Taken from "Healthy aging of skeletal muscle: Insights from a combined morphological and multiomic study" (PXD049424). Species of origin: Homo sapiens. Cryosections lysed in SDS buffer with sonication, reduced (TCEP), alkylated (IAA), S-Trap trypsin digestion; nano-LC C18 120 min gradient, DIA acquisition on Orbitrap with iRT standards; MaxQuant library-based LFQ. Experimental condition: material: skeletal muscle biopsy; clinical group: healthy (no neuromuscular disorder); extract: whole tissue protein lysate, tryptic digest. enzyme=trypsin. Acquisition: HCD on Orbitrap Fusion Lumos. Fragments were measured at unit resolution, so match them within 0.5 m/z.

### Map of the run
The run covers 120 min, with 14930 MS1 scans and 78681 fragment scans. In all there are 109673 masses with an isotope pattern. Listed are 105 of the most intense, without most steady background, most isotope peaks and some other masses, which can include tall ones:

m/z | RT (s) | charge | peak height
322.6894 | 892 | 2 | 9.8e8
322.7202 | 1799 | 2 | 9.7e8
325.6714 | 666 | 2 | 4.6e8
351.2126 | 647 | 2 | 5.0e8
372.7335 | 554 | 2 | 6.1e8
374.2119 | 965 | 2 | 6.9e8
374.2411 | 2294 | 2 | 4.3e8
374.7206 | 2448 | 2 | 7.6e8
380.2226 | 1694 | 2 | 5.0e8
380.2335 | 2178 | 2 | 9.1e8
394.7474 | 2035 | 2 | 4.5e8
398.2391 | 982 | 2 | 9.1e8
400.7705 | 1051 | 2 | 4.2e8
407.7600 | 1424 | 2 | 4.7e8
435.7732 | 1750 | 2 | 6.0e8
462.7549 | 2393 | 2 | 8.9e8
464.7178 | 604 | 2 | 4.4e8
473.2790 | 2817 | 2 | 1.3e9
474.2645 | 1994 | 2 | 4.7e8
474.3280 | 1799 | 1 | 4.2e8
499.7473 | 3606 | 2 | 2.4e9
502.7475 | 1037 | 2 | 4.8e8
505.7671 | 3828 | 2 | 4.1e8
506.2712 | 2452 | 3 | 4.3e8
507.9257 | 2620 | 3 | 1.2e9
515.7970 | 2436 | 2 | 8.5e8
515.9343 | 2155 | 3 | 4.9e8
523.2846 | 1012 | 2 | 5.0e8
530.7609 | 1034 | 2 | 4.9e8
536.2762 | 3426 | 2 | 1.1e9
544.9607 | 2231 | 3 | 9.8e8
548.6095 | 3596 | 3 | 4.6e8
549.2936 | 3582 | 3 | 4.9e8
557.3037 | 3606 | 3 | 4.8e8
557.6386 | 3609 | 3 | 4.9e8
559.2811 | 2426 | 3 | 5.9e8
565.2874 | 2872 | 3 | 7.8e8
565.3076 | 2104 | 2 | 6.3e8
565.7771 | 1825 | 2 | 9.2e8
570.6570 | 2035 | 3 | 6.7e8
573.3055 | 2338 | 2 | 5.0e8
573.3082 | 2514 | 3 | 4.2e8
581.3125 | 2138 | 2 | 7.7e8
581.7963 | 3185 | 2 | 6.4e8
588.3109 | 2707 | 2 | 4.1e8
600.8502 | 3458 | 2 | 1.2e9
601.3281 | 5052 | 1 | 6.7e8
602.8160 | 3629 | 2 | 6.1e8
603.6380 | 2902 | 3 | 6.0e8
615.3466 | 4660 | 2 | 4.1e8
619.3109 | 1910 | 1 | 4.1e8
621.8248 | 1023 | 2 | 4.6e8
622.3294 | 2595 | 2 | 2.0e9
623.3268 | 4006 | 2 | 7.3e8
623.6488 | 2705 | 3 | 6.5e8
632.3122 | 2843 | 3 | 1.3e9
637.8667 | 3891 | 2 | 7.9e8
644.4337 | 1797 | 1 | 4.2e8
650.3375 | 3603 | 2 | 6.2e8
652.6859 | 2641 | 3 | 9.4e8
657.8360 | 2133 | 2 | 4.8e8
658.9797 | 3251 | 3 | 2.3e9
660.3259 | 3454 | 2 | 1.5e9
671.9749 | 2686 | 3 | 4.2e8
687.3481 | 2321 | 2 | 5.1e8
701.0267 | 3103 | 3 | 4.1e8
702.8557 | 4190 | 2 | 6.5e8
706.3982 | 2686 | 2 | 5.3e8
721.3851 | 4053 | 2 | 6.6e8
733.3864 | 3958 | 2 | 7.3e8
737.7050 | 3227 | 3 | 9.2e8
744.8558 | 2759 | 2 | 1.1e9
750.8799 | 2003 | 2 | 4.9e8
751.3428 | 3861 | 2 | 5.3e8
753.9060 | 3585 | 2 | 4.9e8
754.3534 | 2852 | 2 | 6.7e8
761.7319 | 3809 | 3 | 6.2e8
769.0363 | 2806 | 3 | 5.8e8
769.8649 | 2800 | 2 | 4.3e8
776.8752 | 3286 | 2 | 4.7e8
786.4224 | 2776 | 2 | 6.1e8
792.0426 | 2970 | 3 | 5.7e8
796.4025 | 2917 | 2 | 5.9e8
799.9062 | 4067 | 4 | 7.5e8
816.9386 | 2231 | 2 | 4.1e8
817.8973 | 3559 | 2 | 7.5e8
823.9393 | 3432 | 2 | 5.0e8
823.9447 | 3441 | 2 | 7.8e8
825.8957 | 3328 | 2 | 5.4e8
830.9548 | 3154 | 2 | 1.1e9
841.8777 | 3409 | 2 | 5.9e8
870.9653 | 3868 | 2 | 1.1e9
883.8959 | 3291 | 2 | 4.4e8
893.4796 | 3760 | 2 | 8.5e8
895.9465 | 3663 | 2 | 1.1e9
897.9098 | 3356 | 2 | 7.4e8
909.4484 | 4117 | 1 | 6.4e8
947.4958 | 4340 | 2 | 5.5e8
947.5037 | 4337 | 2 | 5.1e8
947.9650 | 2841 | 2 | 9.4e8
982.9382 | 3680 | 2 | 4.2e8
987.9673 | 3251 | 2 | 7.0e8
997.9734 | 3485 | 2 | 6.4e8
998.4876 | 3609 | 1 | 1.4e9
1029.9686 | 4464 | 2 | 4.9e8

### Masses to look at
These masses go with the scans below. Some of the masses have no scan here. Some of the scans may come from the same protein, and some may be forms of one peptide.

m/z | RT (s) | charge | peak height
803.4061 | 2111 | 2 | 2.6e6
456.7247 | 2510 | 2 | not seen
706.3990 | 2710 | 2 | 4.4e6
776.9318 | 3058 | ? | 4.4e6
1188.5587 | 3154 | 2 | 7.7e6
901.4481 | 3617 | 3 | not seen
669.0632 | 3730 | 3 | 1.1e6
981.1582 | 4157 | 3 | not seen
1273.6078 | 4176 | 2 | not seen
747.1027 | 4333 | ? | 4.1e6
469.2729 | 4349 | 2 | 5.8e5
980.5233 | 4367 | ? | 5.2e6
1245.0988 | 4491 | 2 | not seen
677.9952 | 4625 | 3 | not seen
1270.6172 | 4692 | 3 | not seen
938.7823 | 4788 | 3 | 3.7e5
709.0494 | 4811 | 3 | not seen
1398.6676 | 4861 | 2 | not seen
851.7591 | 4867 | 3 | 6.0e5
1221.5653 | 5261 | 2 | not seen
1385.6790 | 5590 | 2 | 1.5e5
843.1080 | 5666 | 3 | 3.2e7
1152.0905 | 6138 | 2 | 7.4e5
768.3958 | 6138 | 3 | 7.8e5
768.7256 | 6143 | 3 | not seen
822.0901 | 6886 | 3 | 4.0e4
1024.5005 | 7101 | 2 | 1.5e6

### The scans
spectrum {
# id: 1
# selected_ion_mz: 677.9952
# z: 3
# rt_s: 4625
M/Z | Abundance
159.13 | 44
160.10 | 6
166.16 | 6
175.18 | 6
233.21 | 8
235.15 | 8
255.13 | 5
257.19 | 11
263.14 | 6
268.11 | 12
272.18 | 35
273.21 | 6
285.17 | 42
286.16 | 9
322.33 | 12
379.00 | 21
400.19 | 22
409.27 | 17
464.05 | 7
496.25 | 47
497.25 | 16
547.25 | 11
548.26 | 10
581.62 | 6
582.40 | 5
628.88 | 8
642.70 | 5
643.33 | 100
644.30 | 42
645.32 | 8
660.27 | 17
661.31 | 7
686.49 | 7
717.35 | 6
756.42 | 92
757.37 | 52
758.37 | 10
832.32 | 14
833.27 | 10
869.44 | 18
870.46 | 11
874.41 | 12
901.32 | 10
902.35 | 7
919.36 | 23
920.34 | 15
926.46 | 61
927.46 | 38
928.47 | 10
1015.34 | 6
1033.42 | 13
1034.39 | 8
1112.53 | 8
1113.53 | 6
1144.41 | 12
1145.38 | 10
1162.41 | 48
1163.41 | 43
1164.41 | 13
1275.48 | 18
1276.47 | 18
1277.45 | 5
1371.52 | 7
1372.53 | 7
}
Likeliest peptide: FHDFLGDSWGILFSHPR at M+1, 0.45; else FHDFLGDSWGILFSHPR(cit), 0.05
The extra dalton could be deamidation or an isotope peak.
Fragment matches under the best match: y1 +R 175.18; y2 +P 272.18; y3 +H 409.27; y4 +S 496.25; y5 +F 643.33; y5++ 322.33; y6 +L 756.42; y6++ 379.00; y7 +I 869.44; y8 +G 926.46; y8++ 464.05; y9 +W 1112.53; y12 +GDS 1371.52; y15++ +DFL 874.41; y16+++ +H 628.88; b2 +FH 285.17; b3 +D 400.19; b4 +F 547.25; b5 +L 660.27; b6 +G 717.35; b7 +D 832.32; b8 +S 919.36; b10 +WG 1162.41; b11 +I 1275.48; y2-NH3 255.13; b2-NH3 268.11; b8-H2O 901.32; b10-H2O 1144.41; a2 257.19; immonium W 159.13; y4 isotope 497.25; y5 isotope 644.30; b5 isotope 661.31; y6 isotope 757.37; y7 isotope 870.46; b8-H2O isotope 902.35; b8 isotope 920.34; y8 isotope 927.46; y9 isotope 1113.53; b10-H2O isotope 1145.38; b10 isotope 1163.41; b11 isotope 1276.47

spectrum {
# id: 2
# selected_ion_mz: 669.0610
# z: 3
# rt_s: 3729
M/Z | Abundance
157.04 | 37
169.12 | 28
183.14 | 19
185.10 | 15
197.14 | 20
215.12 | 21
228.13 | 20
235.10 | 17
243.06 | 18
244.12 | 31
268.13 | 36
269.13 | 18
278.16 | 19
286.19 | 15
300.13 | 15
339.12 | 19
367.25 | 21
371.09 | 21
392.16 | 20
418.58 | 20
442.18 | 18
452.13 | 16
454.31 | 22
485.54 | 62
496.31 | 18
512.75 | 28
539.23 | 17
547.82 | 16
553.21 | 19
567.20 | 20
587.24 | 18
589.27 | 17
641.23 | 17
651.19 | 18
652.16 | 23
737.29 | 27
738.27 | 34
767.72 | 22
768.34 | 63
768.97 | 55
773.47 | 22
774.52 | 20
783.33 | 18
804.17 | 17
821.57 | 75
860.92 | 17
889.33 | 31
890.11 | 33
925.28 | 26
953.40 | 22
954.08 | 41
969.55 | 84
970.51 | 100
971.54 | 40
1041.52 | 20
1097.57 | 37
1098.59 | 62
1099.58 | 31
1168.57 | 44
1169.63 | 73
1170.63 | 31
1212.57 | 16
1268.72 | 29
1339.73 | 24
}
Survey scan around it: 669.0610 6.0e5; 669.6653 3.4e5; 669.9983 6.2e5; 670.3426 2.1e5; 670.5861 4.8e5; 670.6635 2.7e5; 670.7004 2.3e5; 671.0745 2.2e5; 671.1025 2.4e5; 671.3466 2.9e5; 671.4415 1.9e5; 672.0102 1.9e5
Likeliest peptide: no reliable match

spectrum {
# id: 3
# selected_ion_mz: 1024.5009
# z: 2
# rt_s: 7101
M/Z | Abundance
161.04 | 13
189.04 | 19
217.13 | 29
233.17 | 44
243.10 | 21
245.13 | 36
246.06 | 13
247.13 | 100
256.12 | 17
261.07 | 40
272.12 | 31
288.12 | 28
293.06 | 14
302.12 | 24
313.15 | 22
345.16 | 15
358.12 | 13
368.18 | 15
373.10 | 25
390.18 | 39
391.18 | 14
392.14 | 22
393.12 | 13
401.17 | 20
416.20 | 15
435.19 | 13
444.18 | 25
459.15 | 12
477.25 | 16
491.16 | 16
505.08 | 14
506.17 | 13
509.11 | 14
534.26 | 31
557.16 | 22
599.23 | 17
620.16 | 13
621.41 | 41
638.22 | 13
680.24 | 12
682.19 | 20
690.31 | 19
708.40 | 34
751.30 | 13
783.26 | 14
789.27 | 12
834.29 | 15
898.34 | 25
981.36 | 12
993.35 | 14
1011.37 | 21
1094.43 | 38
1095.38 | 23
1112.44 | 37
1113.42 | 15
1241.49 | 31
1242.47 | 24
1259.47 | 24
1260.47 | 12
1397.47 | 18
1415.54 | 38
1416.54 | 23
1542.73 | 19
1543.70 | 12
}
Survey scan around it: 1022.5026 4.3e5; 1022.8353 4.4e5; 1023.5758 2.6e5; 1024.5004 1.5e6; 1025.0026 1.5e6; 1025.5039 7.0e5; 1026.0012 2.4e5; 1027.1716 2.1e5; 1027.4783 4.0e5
Likeliest peptide: FLEYETDLTFVGVVGMLD, 0.99
Fragment matches: y2 +LD 247.13; y4 +GM 435.19; y5 +V 534.26; y7 +GV 690.31; y8 +V 789.27; b2 +FL 261.07; b3 +E 390.18; b5 +YE 682.19; b6 +T 783.26; b7 +D 898.34; b8 +L 1011.37; b9 +T 1112.44; b10 +F 1259.47; b12 +VG 1415.54; b2-H2O 243.10; b8-H2O 993.35; b9-H2O 1094.43; b10-H2O 1241.49; a2 233.17; b3 isotope 391.18; b9-H2O isotope 1095.38; b9 isotope 1113.42; b10-H2O isotope 1242.47; b10 isotope 1260.47; b12 isotope 1416.54

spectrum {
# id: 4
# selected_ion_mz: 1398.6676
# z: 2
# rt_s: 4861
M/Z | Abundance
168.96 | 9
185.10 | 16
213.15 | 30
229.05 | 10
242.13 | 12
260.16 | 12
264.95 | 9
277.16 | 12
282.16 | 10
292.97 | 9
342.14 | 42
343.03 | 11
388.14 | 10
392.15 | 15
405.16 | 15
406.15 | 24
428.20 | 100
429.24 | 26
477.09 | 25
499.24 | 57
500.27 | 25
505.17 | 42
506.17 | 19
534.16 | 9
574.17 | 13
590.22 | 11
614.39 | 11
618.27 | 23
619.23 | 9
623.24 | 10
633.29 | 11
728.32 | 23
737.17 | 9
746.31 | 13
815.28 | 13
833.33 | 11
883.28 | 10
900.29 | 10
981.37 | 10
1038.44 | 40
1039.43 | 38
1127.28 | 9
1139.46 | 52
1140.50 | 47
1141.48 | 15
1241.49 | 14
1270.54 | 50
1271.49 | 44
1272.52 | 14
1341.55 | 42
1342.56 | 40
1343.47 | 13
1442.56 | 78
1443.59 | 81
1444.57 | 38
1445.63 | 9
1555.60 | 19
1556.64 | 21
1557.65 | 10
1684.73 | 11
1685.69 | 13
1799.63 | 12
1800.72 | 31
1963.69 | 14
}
Likeliest peptide: IVEYLQSYDEITAMTGDGVN(-nh3)DAPALK, 0.30
Fragment matches: y2 +LK 260.16; y4 +PA 428.20; y5 +A 499.24; y6 +D 614.39; y11 1039.43; y12 +T 1140.50; y13 +M 1271.49; y14 +A 1342.56; y15 +T 1443.59; y16 +I 1556.64; y17 +E 1685.69; y18 +D 1800.72; y19 +Y 1963.69; b2 +IV 213.15; b3 +E 342.14; b4 +Y 505.17; b5 +L 618.27; b6 +Q 746.31; b7 +S 833.33; y2-H2O 242.13; b6-H2O 728.32; b7-H2O 815.28; a2 185.10; a5 590.22; y4 isotope 429.24; y5 isotope 500.27; b4 isotope 506.17; b5 isotope 619.23; y12 isotope 1141.48; y13 isotope 1272.52; y14 isotope 1343.47; y15 isotope 1444.57; y16 isotope 1557.65

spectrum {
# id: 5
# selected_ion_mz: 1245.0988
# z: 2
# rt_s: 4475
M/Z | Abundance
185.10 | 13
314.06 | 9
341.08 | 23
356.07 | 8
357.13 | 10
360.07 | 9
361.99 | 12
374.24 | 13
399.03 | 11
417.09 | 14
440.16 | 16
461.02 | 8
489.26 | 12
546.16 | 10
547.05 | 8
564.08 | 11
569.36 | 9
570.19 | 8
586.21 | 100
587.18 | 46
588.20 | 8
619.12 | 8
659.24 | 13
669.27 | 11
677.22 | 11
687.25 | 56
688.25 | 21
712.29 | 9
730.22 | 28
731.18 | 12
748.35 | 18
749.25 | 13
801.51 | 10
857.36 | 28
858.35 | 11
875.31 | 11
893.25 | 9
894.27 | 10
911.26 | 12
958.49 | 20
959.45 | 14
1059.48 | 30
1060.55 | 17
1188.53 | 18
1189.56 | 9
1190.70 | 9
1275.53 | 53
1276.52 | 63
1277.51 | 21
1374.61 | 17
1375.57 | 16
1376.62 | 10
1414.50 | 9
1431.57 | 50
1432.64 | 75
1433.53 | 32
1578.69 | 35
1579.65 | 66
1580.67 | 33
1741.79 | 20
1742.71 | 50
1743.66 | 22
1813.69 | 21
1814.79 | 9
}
Likeliest peptide: TTEECLAYFGVSETTGLTPDQVK, 0.99
Fragment matches: y3 +QVK 374.24; y4 +D 489.26; y5 +P 586.21; y6 +T 687.25; y8 +GL 857.36; y9 +T 958.49; y10 +T 1059.48; y11 +E 1188.53; y12 +S 1275.53; y13 +V 1374.61; y14 +G 1431.57; y15 +F 1578.69; y16 +Y 1741.79; b4 461.02; b5 +C 564.08; b6 +L 677.22; b7 +A 748.35; b8 +Y 911.26; y3-H2O 356.07; y3-NH3 357.13; y6-H2O 669.27; b2-H2O 185.10; b3-H2O 314.06; b5-H2O 546.16; b6-H2O 659.24; b7-H2O 730.22; b8-H2O 893.25; b8-NH3 894.27; y5 isotope 587.18; y6 isotope 688.25; b7-H2O isotope 731.18; y8 isotope 858.35; y9 isotope 959.45; y10 isotope 1060.55; y11 isotope 1189.56; y13 isotope 1375.57

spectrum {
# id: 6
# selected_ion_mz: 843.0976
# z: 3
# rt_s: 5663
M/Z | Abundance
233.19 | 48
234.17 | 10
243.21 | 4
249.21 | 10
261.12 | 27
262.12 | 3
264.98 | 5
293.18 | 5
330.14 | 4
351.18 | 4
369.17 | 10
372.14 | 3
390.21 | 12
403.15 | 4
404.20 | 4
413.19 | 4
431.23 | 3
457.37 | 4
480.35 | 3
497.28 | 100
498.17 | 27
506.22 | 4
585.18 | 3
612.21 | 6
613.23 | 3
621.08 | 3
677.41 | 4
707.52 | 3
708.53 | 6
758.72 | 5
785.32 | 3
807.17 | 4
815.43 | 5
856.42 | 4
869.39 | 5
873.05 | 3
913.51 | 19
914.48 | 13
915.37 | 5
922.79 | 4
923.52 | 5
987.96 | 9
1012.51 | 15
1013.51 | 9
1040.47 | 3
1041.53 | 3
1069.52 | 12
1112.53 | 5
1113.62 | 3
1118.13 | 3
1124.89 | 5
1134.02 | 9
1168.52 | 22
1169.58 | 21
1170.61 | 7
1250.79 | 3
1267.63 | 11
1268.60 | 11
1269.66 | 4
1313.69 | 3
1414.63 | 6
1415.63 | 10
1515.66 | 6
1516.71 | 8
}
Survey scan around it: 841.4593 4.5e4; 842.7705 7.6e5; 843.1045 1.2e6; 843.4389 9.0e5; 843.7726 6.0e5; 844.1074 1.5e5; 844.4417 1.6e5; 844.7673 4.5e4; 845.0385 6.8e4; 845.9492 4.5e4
Likeliest peptide: unidentified

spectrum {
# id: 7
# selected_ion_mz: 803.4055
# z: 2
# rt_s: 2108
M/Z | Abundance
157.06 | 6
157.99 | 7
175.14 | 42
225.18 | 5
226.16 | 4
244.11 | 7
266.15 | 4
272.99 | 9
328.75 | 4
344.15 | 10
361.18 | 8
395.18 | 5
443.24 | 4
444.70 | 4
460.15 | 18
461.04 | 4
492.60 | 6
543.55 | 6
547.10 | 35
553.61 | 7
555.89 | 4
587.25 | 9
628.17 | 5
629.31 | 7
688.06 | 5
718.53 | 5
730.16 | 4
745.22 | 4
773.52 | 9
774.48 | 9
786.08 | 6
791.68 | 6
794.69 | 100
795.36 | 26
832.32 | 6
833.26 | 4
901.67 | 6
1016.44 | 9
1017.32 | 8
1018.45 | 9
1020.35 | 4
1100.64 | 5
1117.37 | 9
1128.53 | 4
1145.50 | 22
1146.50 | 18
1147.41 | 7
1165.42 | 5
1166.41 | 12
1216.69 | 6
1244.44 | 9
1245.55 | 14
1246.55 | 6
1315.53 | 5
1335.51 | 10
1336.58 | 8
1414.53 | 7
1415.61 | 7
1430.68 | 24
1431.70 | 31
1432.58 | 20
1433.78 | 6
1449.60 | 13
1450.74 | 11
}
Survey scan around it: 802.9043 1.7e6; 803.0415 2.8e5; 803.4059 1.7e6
Likeliest peptide: RIGIFGENEEVADR at M+1, 0.98
Fragment matches: y1 +R 175.14; y3 +AD 361.18; y4 +V 460.15; y7 +NEE 832.32; y9 +GE 1018.45; y10 +F 1165.42; y12 +GI 1335.51; b5 587.25; b7 +GE 773.52; b9 +NE 1016.44; b10 +E 1145.50; b11 +V 1244.44; b12 +A 1315.53; b13 +D 1430.68; y1-H2O 157.06; y1-NH3 157.99; y2-NH3 272.99; y3-NH3 344.15; y4-NH3 443.24; y13-NH3 1431.70; b10-NH3 1128.53; precursor-NH3++ 794.69; y4 isotope 461.04; y7 isotope 833.26; b10 isotope 1146.50; y12 isotope 1336.58; y13-NH3 isotope 1432.58

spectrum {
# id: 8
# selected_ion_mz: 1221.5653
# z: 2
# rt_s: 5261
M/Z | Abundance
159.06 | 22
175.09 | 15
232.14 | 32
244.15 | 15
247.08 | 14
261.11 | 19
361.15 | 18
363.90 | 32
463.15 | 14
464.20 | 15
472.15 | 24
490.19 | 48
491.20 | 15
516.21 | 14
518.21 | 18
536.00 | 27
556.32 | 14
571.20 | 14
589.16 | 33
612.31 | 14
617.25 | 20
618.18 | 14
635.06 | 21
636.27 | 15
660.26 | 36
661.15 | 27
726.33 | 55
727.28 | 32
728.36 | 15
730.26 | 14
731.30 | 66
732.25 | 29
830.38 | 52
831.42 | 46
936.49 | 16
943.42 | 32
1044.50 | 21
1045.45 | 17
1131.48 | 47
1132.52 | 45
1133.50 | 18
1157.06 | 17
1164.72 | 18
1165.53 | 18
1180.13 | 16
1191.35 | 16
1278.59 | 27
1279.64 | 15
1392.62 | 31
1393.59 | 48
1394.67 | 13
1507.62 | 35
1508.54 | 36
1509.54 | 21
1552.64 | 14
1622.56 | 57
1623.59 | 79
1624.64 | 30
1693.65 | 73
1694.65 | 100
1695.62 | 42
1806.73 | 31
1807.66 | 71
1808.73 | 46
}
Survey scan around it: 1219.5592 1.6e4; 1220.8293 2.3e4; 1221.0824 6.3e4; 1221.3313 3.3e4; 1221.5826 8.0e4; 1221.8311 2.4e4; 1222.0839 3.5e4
Likeliest peptide: TASEM(ox)VLADDN(deam)FSTIVAAVEEGR, 0.90
Fragment matches: y1 +R 175.09; y2 +G 232.14; y3 +E 361.15; y4 +E 490.19; y5 +V 589.16; y6 +A 660.26; y7 +A 731.30; y8 +V 830.38; y9 +I 943.42; y10 +T 1044.50; y11 +S 1131.48; y12 +F 1278.59; y13 +N(deam) 1393.59; y14 +D 1508.54; y15 +D 1623.59; y16 +A 1694.65; y17 +L 1807.66; b5 536.00; b6 +V 635.06; y4-H2O 472.15; y5-H2O 571.20; b5-H2O 518.21; b6-H2O 617.25; b7-H2O 730.26; b16-H2O 1693.65; y4 isotope 491.20; y7 isotope 732.25; y10 isotope 1045.45; y12 isotope 1279.64; y13 isotope 1394.67; y14 isotope 1509.54; y15 isotope 1624.64; y16 isotope 1695.62; y17 isotope 1808.73

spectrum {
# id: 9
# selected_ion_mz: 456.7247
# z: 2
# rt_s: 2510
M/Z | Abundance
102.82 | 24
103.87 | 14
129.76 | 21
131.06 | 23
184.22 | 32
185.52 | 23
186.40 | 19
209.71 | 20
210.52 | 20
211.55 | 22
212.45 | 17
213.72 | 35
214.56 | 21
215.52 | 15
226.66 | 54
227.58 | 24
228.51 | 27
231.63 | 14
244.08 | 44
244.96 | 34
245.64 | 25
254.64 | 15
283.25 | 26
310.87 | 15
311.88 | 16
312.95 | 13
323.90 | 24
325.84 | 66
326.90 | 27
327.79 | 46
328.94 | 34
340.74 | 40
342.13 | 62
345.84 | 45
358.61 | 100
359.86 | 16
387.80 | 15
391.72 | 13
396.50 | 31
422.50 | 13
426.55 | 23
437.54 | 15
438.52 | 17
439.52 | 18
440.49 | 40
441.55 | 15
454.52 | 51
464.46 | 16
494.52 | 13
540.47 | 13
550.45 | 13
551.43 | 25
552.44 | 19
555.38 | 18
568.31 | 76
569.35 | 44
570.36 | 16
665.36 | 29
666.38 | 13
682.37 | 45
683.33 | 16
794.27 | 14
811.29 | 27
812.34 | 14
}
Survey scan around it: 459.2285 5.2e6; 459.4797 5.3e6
Likeliest peptide: unassigned

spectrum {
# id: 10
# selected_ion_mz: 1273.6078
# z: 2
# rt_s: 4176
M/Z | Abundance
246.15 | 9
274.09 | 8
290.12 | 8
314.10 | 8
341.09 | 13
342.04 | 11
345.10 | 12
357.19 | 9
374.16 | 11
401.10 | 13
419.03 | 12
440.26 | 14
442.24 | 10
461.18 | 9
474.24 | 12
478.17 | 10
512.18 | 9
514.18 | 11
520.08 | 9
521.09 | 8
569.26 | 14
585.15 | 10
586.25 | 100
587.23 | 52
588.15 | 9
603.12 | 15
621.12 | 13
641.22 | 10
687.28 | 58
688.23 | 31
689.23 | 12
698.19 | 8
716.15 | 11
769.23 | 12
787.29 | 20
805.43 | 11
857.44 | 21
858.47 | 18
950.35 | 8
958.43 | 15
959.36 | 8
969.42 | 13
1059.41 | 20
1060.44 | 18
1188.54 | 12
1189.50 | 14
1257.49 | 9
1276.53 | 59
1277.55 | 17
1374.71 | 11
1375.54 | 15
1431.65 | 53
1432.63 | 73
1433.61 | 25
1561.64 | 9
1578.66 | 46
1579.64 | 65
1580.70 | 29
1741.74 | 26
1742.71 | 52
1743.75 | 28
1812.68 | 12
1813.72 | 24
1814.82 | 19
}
Compared with scan 5, the neutral mass is about 57.02 Da heavier. The peaks in common include that scan's y8, y9, y10, y11, y13, y14, y15 and y16. Moved by the same mass: scan 5's b5 to 621.12.
Likeliest peptide: TTEEC(cam)LAYFGVSETTGLTPDQVK, 0.99
Fragment matches: y2 +VK 246.15; y3 +Q 374.16; y5 +PD 586.25; y6 +T 687.28; y8 +GL 857.44; y9 +T 958.43; y10 +T 1059.41; y11 +E 1188.54; y13 +VS 1374.71; y14 +G 1431.65; y15 +F 1578.66; y16 +Y 1741.74; y17 +A 1812.68; b4 461.18; b5 +C(cam) 621.12; y3-NH3 357.19; y5-NH3 569.26; b3-H2O 314.10; b5-H2O 603.12; b7-H2O 787.29; b8-H2O 950.35; b6-H2O or y14++ 716.15; y6 isotope 688.23; y9 isotope 959.36

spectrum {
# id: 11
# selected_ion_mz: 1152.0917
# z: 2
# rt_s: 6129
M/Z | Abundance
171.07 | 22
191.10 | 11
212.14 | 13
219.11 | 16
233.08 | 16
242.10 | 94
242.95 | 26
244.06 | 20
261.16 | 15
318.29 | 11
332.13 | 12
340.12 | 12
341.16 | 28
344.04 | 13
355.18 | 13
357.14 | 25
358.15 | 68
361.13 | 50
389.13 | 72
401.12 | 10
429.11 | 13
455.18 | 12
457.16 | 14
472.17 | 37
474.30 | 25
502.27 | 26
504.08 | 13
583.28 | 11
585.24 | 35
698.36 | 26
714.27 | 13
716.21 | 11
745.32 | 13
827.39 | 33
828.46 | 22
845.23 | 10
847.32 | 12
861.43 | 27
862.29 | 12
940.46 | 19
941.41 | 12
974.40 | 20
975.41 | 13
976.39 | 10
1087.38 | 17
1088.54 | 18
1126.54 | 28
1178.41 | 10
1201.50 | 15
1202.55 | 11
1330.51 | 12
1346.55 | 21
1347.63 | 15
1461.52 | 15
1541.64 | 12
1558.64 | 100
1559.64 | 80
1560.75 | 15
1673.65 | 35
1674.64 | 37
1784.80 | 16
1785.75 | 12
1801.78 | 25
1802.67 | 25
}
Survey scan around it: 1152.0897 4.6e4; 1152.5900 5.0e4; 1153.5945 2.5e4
Likeliest peptide: GLAFIQDPDGYWIEILNPNK, 0.99
Fragment matches: y2 +NK 261.16; y3 +P 358.15; y4 +N 472.17; y5 +L 585.24; y6 +I 698.36; y7 +E 827.39; y8 +I 940.46; y9 +W 1126.54; y12 +DGY 1461.52; y13 +P 1558.64; y14 +D 1673.65; y15 +Q 1801.78; b2 +GL 171.07; b3 +A 242.10; b4 +F 389.13; b5 +I 502.27; b7 +QD 745.32; y3-H2O 340.12; y4-NH3 455.18; y13-NH3 1541.64; y15-NH3 1784.80; a4 361.13; a5 474.30; y11 or b12-NH3 1346.55; y7 isotope 828.46; y8 isotope 941.41; y13 isotope 1559.64; y14 isotope 1674.64; y15-NH3 isotope 1785.75; y15 isotope 1802.67

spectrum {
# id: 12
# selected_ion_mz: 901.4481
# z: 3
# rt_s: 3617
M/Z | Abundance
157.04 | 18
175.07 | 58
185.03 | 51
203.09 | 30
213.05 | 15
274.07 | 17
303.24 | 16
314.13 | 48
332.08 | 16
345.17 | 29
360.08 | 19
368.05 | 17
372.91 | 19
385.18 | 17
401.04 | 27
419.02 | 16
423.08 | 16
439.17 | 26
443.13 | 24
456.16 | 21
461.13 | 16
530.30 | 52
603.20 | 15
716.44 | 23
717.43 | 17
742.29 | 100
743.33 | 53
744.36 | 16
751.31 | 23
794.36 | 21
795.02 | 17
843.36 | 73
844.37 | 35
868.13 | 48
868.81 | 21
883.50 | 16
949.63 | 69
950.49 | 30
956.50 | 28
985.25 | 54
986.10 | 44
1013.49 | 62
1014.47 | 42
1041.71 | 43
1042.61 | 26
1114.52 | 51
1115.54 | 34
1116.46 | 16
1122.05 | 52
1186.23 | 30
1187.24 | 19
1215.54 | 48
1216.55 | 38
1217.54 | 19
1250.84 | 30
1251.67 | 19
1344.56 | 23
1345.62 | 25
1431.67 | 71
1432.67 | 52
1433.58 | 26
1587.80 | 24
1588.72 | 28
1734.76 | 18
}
Against scan 10, this peptide measures about 156.12 Da heavier. The peaks in common include scan 10's b4. Shifted by that mass: that scan's y3 to 530.30 (y4 here), y5 to 742.29 (y6 here), y6 to 843.36 (y7 here), y8 to 1013.49 (y9 here), y9 to 1114.52 (y10 here).
Likeliest peptide: TTEEC(cam)LAYFGVSETTGLTPDQVKR, 0.90
Fragment matches: y1 +R 175.07; y2 +K 303.24; y4 +QV 530.30; y6 +PD 742.29; y7 +T 843.36; y8 +L 956.50; y9 +G 1013.49; y10 +T 1114.52; y11 +T 1215.54; y12 +E 1344.56; y13 +S 1431.67; y13++ 716.44; y15 +GV 1587.80; y15++ 794.36; y16 +F 1734.76; y16++ 868.13; y17++ +Y 949.63; y18++ +A 985.25; y19++ +L 1041.71; y20++ +C(cam) 1122.05; y21++ +E 1186.23; y22++ +E 1250.84; b2 +TT 203.09; b3 +E 332.08; b4 +E 461.13; b14 1588.72; y1-H2O 157.04; y3-NH3 385.18; b2-H2O 185.03; b4-H2O 443.13; b5-H2O 603.20; y6 isotope 743.33; y7 isotope 844.37; y9 isotope 1014.47; y10 isotope 1115.54; y11 isotope 1216.55; y13 isotope 1432.67

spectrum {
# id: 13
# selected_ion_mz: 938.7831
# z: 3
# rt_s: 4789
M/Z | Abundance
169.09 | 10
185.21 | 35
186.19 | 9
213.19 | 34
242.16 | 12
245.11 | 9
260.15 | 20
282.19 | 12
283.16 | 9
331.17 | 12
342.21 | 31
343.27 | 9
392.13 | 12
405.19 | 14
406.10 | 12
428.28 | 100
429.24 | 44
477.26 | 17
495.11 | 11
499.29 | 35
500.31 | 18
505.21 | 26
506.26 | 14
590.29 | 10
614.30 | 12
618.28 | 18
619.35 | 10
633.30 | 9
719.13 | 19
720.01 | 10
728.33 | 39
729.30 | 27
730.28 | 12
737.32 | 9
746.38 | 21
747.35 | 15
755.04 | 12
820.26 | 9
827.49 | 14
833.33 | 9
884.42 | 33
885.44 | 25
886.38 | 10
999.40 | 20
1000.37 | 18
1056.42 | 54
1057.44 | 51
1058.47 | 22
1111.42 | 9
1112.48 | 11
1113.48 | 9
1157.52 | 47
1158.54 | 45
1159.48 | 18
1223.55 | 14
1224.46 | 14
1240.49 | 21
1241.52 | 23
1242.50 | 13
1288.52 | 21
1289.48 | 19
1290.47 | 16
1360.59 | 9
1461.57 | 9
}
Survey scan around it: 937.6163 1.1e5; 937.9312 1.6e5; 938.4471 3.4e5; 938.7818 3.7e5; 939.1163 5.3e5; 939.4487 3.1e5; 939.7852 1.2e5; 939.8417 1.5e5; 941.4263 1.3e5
Likeliest peptide: IVEYLQ(deam)SYDEITAMTGDGVNDAPALK, 0.55
Fragment matches: y2 +LK 260.15; y3 +A 331.17; y4 +P 428.28; y5 +A 499.29; y6 +D 614.30; y7 +N 728.33; y8 +V 827.49; y9 +G 884.42; y10 +D 999.40; y11 +G 1056.42; y12 +T 1157.52; y13 +M 1288.52; b2 +IV 213.19; b3 +E 342.21; b4 +Y 505.21; b5 +L 618.28; b9 1112.48; b10 +E 1241.52; y2-H2O 242.16; b10-H2O 1223.55; b13-H2O++ 755.04; a2 185.21; a4 477.26; a5 590.29; b9 isotope 1113.48; y13 isotope 1289.48

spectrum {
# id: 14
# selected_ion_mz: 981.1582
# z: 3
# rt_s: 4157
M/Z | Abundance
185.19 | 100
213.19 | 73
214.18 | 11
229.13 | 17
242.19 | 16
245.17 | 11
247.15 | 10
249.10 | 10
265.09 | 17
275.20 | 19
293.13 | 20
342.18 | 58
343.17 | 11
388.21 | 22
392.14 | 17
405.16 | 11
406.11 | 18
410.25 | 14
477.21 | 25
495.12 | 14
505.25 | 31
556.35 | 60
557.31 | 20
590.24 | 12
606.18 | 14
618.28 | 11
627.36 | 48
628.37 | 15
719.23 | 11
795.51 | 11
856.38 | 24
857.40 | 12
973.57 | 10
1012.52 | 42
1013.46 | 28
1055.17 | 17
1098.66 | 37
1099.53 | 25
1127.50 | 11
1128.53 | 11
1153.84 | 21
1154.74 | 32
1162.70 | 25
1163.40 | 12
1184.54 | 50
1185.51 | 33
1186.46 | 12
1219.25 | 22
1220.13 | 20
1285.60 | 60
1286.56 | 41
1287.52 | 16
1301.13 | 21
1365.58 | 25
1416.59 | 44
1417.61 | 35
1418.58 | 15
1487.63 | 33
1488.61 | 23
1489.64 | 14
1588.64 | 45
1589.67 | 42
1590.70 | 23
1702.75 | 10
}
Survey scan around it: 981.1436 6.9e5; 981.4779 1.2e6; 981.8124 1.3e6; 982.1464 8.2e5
Likeliest peptide: IVEYLQSYDEITAMTGDGVNDAPALKK, 0.99
Fragment matches: y2 +KK 275.20; y3 +L 388.21; y5 +PA 556.35; y6 +A 627.36; y8 +ND 856.38; y10 +GV 1012.52; y11 +D 1127.50; y12 +G 1184.54; y13 +T 1285.60; y14 +M 1416.59; y15 +A 1487.63; y16 +T 1588.64; y19++ +DEI 973.57; y20++ +Y 1055.17; y21++ +S 1098.66; y22++ +Q 1162.70; y23++ +L 1219.25; y24++ +Y 1301.13; y25++ +E 1365.58; b2 +IV 213.19; b3 +E 342.18; b4 +Y 505.25; b5 +L 618.28; a2 185.19; a4 477.21; a5 590.24; y5 isotope 557.31; y6 isotope 628.37; y8 isotope 857.40; y10 isotope 1013.46; y12 isotope 1185.51; y13 isotope 1286.56; y14 isotope 1417.61; y15 isotope 1488.61; y16 isotope 1589.67

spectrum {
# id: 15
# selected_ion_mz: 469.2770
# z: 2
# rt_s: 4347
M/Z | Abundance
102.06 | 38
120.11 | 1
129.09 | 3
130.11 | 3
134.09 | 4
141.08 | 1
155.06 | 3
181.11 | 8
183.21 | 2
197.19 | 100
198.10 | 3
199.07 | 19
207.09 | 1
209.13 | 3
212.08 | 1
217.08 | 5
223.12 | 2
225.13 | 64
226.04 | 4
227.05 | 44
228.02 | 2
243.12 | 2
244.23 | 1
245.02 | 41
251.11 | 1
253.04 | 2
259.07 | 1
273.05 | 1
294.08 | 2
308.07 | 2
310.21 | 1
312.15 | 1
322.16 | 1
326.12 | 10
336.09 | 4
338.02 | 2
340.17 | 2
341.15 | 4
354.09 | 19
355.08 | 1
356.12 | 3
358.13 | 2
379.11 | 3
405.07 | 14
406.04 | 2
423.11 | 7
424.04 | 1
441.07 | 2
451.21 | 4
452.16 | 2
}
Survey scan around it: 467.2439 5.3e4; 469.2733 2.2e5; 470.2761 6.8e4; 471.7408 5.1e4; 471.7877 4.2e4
Likeliest peptide: not identified

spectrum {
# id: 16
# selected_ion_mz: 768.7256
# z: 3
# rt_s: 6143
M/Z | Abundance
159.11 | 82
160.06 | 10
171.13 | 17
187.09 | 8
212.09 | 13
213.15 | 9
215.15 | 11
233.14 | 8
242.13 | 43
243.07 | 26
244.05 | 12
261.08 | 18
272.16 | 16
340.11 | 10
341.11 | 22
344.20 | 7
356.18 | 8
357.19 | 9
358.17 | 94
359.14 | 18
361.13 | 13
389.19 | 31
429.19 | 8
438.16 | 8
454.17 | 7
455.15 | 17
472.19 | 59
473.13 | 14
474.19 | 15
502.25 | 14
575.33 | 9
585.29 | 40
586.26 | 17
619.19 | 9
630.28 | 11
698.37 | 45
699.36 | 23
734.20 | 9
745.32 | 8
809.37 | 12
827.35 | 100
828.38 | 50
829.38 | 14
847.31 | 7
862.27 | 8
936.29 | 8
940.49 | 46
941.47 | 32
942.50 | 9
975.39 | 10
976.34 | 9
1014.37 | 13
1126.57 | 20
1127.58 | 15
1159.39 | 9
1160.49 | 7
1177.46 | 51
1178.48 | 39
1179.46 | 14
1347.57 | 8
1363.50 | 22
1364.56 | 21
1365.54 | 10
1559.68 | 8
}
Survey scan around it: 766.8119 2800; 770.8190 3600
Likeliest peptide: GLAFIQDPDGYWIEILNPNK at M+1, 0.60
Fragment matches: y2 +NK 261.08; y3 +P 358.17; y4 +N 472.19; y5 +L 585.29; y6 +I 698.37; y7 +E 827.35; y8 +I 940.49; y9 +W 1126.57; b2 +GL 171.13; b3 +A 242.13; b4 +F 389.19; b5 +I 502.25; b6 +Q 630.28; b7 +D 745.32; b10 +PDG 1014.37; b11 +Y 1177.46; b12 +W 1363.50; y3-H2O 340.11; y3-NH3 341.11; y4-H2O 454.17; y4-NH3 455.15; y7-H2O 809.37; a4 361.13; immonium W 159.11; y3 isotope 359.14; y4 isotope 473.13; y5 isotope 586.26; y6 isotope 699.36; y7 isotope 828.38; y8 isotope 941.47; y9 isotope 1127.58; b11 isotope 1178.48; b12 isotope 1364.56

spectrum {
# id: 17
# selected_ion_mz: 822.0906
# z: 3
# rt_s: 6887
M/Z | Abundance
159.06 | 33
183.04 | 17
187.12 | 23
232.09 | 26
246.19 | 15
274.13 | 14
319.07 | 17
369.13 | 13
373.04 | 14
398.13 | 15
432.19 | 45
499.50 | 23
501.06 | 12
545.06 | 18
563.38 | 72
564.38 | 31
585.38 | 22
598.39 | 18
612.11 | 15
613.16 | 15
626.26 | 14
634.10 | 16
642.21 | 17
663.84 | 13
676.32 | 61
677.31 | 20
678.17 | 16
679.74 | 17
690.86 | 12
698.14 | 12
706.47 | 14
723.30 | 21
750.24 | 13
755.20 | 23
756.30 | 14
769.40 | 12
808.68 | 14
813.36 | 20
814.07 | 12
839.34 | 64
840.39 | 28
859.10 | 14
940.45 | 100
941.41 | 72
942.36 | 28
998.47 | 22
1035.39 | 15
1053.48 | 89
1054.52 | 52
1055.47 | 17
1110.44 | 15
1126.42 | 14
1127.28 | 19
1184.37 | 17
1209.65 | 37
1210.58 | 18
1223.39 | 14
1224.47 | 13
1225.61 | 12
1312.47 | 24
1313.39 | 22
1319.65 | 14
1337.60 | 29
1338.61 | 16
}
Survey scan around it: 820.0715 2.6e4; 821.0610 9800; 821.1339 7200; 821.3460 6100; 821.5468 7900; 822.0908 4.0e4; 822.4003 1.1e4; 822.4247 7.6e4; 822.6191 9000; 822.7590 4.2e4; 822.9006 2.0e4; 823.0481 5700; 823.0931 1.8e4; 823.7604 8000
Likeliest peptide: GEPIGSATDIWGAGVLTYIMLSGR, 0.99
Fragment matches: y2 +GR 232.09; y3 +S 319.07; y4 +L 432.19; y5 +M 563.38; y6 +I 676.32; y7 +Y 839.34; y8 +T 940.45; y9 +L 1053.48; y11 +GV 1209.65; y13 +GA 1337.60; b2 +GE 187.12; b7 612.11; b12 1184.37; b14 +AG 1312.47; b15++ +V 706.47; b17++ +LT 813.36; y13-H2O 1319.65; a4 369.13; immonium W 159.06; y5 isotope 564.38; y6 isotope 677.31; y7 isotope 840.39; y9 isotope 1054.52; y11 isotope 1210.58; b14 isotope 1313.39; y13 isotope 1338.61

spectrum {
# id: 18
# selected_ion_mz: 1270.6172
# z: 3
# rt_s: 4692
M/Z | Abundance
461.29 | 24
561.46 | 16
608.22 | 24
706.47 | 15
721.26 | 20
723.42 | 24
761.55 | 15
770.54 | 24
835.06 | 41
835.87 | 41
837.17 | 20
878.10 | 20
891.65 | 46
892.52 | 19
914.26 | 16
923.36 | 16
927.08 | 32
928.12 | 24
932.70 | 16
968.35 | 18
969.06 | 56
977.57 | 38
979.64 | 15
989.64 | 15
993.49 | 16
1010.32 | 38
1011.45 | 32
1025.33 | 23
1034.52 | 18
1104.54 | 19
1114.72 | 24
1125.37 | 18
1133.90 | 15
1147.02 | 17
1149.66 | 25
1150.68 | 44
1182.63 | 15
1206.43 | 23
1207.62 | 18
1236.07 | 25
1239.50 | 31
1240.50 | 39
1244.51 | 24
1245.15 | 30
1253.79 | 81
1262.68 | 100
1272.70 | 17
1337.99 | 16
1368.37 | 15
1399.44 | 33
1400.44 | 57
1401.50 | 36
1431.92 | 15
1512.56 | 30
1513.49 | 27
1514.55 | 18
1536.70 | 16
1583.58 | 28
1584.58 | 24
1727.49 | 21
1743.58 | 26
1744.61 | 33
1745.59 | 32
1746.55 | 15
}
Likeliest peptide: NDKPVRPGQYDGLVELATIC(cam)ALC(cam)NDSSLDFNEAK, 0.90
Fragment matches: y5 608.22; y8 +SLD 923.36; y9 +S 1010.32; y10 +D 1125.37; y11 +N 1239.50; y12 +C(cam) 1399.44; y13 +L 1512.56; y14 +A 1583.58; y15 +C(cam) 1743.58; y17++ +TI 979.64; b13++ 721.26; b14++ +V 770.54; b15++ +E 835.06; b16++ +L 891.65; b17++ +A 927.08; b18++ +T 977.57; b19++ +I 1034.52; b21++ +C(cam)A 1149.66; b22++ +L 1206.43; b25++ +C(cam)ND 1400.44; b18-H2O++ 968.35; y13 isotope 1513.49; y14 isotope 1584.58; y15 isotope 1744.61

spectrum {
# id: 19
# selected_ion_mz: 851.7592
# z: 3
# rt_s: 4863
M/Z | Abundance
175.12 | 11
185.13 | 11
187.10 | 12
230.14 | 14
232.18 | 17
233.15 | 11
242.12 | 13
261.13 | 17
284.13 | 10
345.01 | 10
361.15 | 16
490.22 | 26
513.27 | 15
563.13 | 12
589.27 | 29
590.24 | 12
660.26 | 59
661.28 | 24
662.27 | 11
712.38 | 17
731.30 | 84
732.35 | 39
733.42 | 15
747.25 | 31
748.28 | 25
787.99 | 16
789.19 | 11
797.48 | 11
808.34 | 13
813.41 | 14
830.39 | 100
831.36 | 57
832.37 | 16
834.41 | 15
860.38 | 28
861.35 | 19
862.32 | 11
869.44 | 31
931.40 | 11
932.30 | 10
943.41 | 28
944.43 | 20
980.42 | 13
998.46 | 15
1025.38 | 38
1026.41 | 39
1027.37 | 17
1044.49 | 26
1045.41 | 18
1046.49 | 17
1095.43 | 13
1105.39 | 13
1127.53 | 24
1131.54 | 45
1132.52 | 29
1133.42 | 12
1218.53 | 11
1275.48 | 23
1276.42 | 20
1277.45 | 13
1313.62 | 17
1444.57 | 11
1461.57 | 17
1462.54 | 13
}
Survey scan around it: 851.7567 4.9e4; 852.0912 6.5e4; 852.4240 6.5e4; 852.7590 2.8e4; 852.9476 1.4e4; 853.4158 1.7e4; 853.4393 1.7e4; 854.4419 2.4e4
Compared with scan 8, the neutral mass is about 111.14 Da heavier. The peaks in common include scan 8's y4, y5, y6, y7, y8, y9, y10 and y11.
Likeliest peptide: KTASEMVLADDNFSTIVAAVEEGR, 0.99
Fragment matches: y1 +R 175.12; y2 +G 232.18; y3 +E 361.15; y4 +E 490.22; y5 +V 589.27; y6 +A 660.26; y7 +A 731.30; y8 +V 830.39; y9 +I 943.41; y10 +T 1044.49; y11 +S 1131.54; y21++ 1127.53; b2 +KT 230.14; b7 747.25; b8 +L 860.38; b9 +A 931.40; b12 +DDN 1275.48; b3-NH3 284.13; y5 isotope 590.24; y6 isotope 661.28; y7 isotope 732.35; y8 isotope 831.36; b8 isotope 861.35; y9 isotope 944.43; y10 isotope 1045.41; y11 isotope 1132.52; b12 isotope 1276.42

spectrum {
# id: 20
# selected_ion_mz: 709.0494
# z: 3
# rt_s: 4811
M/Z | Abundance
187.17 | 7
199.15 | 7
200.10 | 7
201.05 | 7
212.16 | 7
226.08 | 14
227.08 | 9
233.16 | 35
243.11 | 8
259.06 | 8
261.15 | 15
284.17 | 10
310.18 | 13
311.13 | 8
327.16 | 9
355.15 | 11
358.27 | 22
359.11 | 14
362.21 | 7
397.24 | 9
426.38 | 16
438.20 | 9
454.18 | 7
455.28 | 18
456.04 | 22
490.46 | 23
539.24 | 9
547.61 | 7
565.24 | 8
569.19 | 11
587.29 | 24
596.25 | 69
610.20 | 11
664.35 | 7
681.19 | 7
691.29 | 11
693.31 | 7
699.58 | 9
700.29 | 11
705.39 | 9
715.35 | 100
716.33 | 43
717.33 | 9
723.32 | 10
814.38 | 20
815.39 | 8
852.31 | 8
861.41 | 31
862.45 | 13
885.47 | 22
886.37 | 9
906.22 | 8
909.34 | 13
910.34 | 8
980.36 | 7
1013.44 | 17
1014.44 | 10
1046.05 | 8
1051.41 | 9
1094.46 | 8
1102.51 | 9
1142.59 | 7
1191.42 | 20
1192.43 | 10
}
Likeliest peptide: FLPWATPGLEGAAVPQTLEK, 0.90
Fragment matches: y6 715.35; y7 +V 814.38; y8 +A 885.47; y10 +GA 1013.44; y11 +E 1142.59; y14++ +PGL 705.39; b2 +FL 261.15; y2-NH3 259.06; b2-H2O 243.11; b8-H2O 852.31; b10-H2O 1094.46; a2 233.16; a5 587.29; b3 or y6++ 358.27; y7 isotope 815.39; y8 isotope 886.37; y10 isotope 1014.44

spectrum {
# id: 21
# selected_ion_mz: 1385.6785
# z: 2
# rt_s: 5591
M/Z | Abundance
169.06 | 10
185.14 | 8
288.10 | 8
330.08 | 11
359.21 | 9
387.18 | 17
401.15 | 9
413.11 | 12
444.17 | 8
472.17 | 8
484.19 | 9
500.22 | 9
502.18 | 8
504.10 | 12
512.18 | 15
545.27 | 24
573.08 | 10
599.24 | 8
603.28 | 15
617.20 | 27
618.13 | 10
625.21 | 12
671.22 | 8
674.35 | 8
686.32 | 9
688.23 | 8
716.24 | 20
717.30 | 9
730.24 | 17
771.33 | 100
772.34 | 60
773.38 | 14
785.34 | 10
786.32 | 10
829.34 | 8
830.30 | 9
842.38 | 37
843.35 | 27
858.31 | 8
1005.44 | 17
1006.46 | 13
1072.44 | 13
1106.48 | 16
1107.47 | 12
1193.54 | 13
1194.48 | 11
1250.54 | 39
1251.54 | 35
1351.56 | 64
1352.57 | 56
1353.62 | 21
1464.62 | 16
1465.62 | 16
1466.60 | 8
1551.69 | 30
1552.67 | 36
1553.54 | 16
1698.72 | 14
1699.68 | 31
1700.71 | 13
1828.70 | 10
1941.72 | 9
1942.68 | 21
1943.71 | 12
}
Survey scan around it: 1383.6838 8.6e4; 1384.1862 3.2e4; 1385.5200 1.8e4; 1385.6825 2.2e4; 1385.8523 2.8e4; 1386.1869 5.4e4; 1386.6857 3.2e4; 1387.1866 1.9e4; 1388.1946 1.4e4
Likeliest peptide: VDGDICLLNEFSITGSTYAPEGEVLK, 0.99
Fragment matches: y3 +VLK 359.21; y5 +GE 545.27; y6 +E 674.35; y7 +P 771.33; y8 +A 842.38; y9 +Y 1005.44; y10 +T 1106.48; y11 +S 1193.54; y12 +G 1250.54; y13 +T 1351.56; y14 +I 1464.62; y15 +S 1551.69; y16 +F 1698.72; y18 +NE 1941.72; b4 387.18; b5 +I 500.22; b6 +C 603.28; b7 +L 716.24; b8 +L 829.34; b10 +NE 1072.44; a5 472.17; a7 688.23; b7 isotope 717.30; y7 isotope 772.34; y9 isotope 1006.46; y10 isotope 1107.47; y11 isotope 1194.48; y12 isotope 1251.54; y13 isotope 1352.57; y14 isotope 1465.62; y15 isotope 1552.67

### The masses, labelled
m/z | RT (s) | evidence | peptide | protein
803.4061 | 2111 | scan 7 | RIGIFGENEEVADR at M+1 | ATP2A1
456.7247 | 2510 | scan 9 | unassigned | -
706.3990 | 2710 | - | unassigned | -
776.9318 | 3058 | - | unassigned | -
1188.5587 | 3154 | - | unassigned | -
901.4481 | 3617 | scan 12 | TTEEC(cam)LAYFGVSETTGLTPDQVKR | ATP2A1
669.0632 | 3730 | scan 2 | unassigned | -
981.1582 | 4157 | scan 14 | IVEYLQSYDEITAMTGDGVNDAPALKK | ATP2A1
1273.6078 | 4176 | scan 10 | TTEEC(cam)LAYFGVSETTGLTPDQVK | ATP2A1
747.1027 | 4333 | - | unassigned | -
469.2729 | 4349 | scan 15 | unassigned | -
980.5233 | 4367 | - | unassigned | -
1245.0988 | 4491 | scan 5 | TTEECLAYFGVSETTGLTPDQVK | ATP2A1
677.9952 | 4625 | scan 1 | FHDFLGDSWGILFSHPR at M+1 (only a guess) | PRDX6, if the peptide is right
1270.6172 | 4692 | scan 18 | NDKPVRPGQYDGLVELATIC(cam)ALC(cam)NDSSLDFNEAK | ATP2A1
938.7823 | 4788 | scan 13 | IVEYLQ(deam)SYDEITAMTGDGVNDAPALK (uncertain) | ATP2A1, if the peptide is right
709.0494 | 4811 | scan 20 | FLPWATPGLEGAAVPQTLEK | SPEG
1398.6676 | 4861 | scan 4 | IVEYLQSYDEITAMTGDGVN(-nh3)DAPALK (only a guess) | ATP2A1, if the peptide is right
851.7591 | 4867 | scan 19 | KTASEMVLADDNFSTIVAAVEEGR | ATP2A1 (or a close relative)
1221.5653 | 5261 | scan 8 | TASEM(ox)VLADDN(deam)FSTIVAAVEEGR | ATP2A1 (or a close relative)
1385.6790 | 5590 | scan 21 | VDGDICLLNEFSITGSTYAPEGEVLK | ATP2A1
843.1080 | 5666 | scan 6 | unassigned | -
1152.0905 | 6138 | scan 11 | GLAFIQDPDGYWIEILNPNK | GLO1
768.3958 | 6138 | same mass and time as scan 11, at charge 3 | GLAFIQDPDGYWIEILNPNK | GLO1
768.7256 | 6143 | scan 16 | GLAFIQDPDGYWIEILNPNK at M+1 (uncertain) | GLO1, if the peptide is right
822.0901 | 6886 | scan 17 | GEPIGSATDIWGAGVLTYIMLSGR | SPEG
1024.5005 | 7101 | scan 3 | FLEYETDLTFVGVVGMLD | ATP2A1

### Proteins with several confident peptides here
- Scans 3, 5, 7, 8, 10, 12, 14, 18, 19 and 21: 9 peptides of Sarcoplasmic/endoplasmic reticulum calcium ATPase 1 (ATP2A1, O14983). These scans cover residues 8-31, 372-431, 584-601, 638-651, 687-713 and 728-751 of its 1001 residues. 2 of the peptides could also come from a close relative. Scans 4 and 13 may belong here too.
- Scans 17 and 20: 2 peptides of Striated muscle preferentially expressed protein kinase (SPEG, Q15772). These scans cover residues 640-659 and 3135-3158 of its 3267 residues.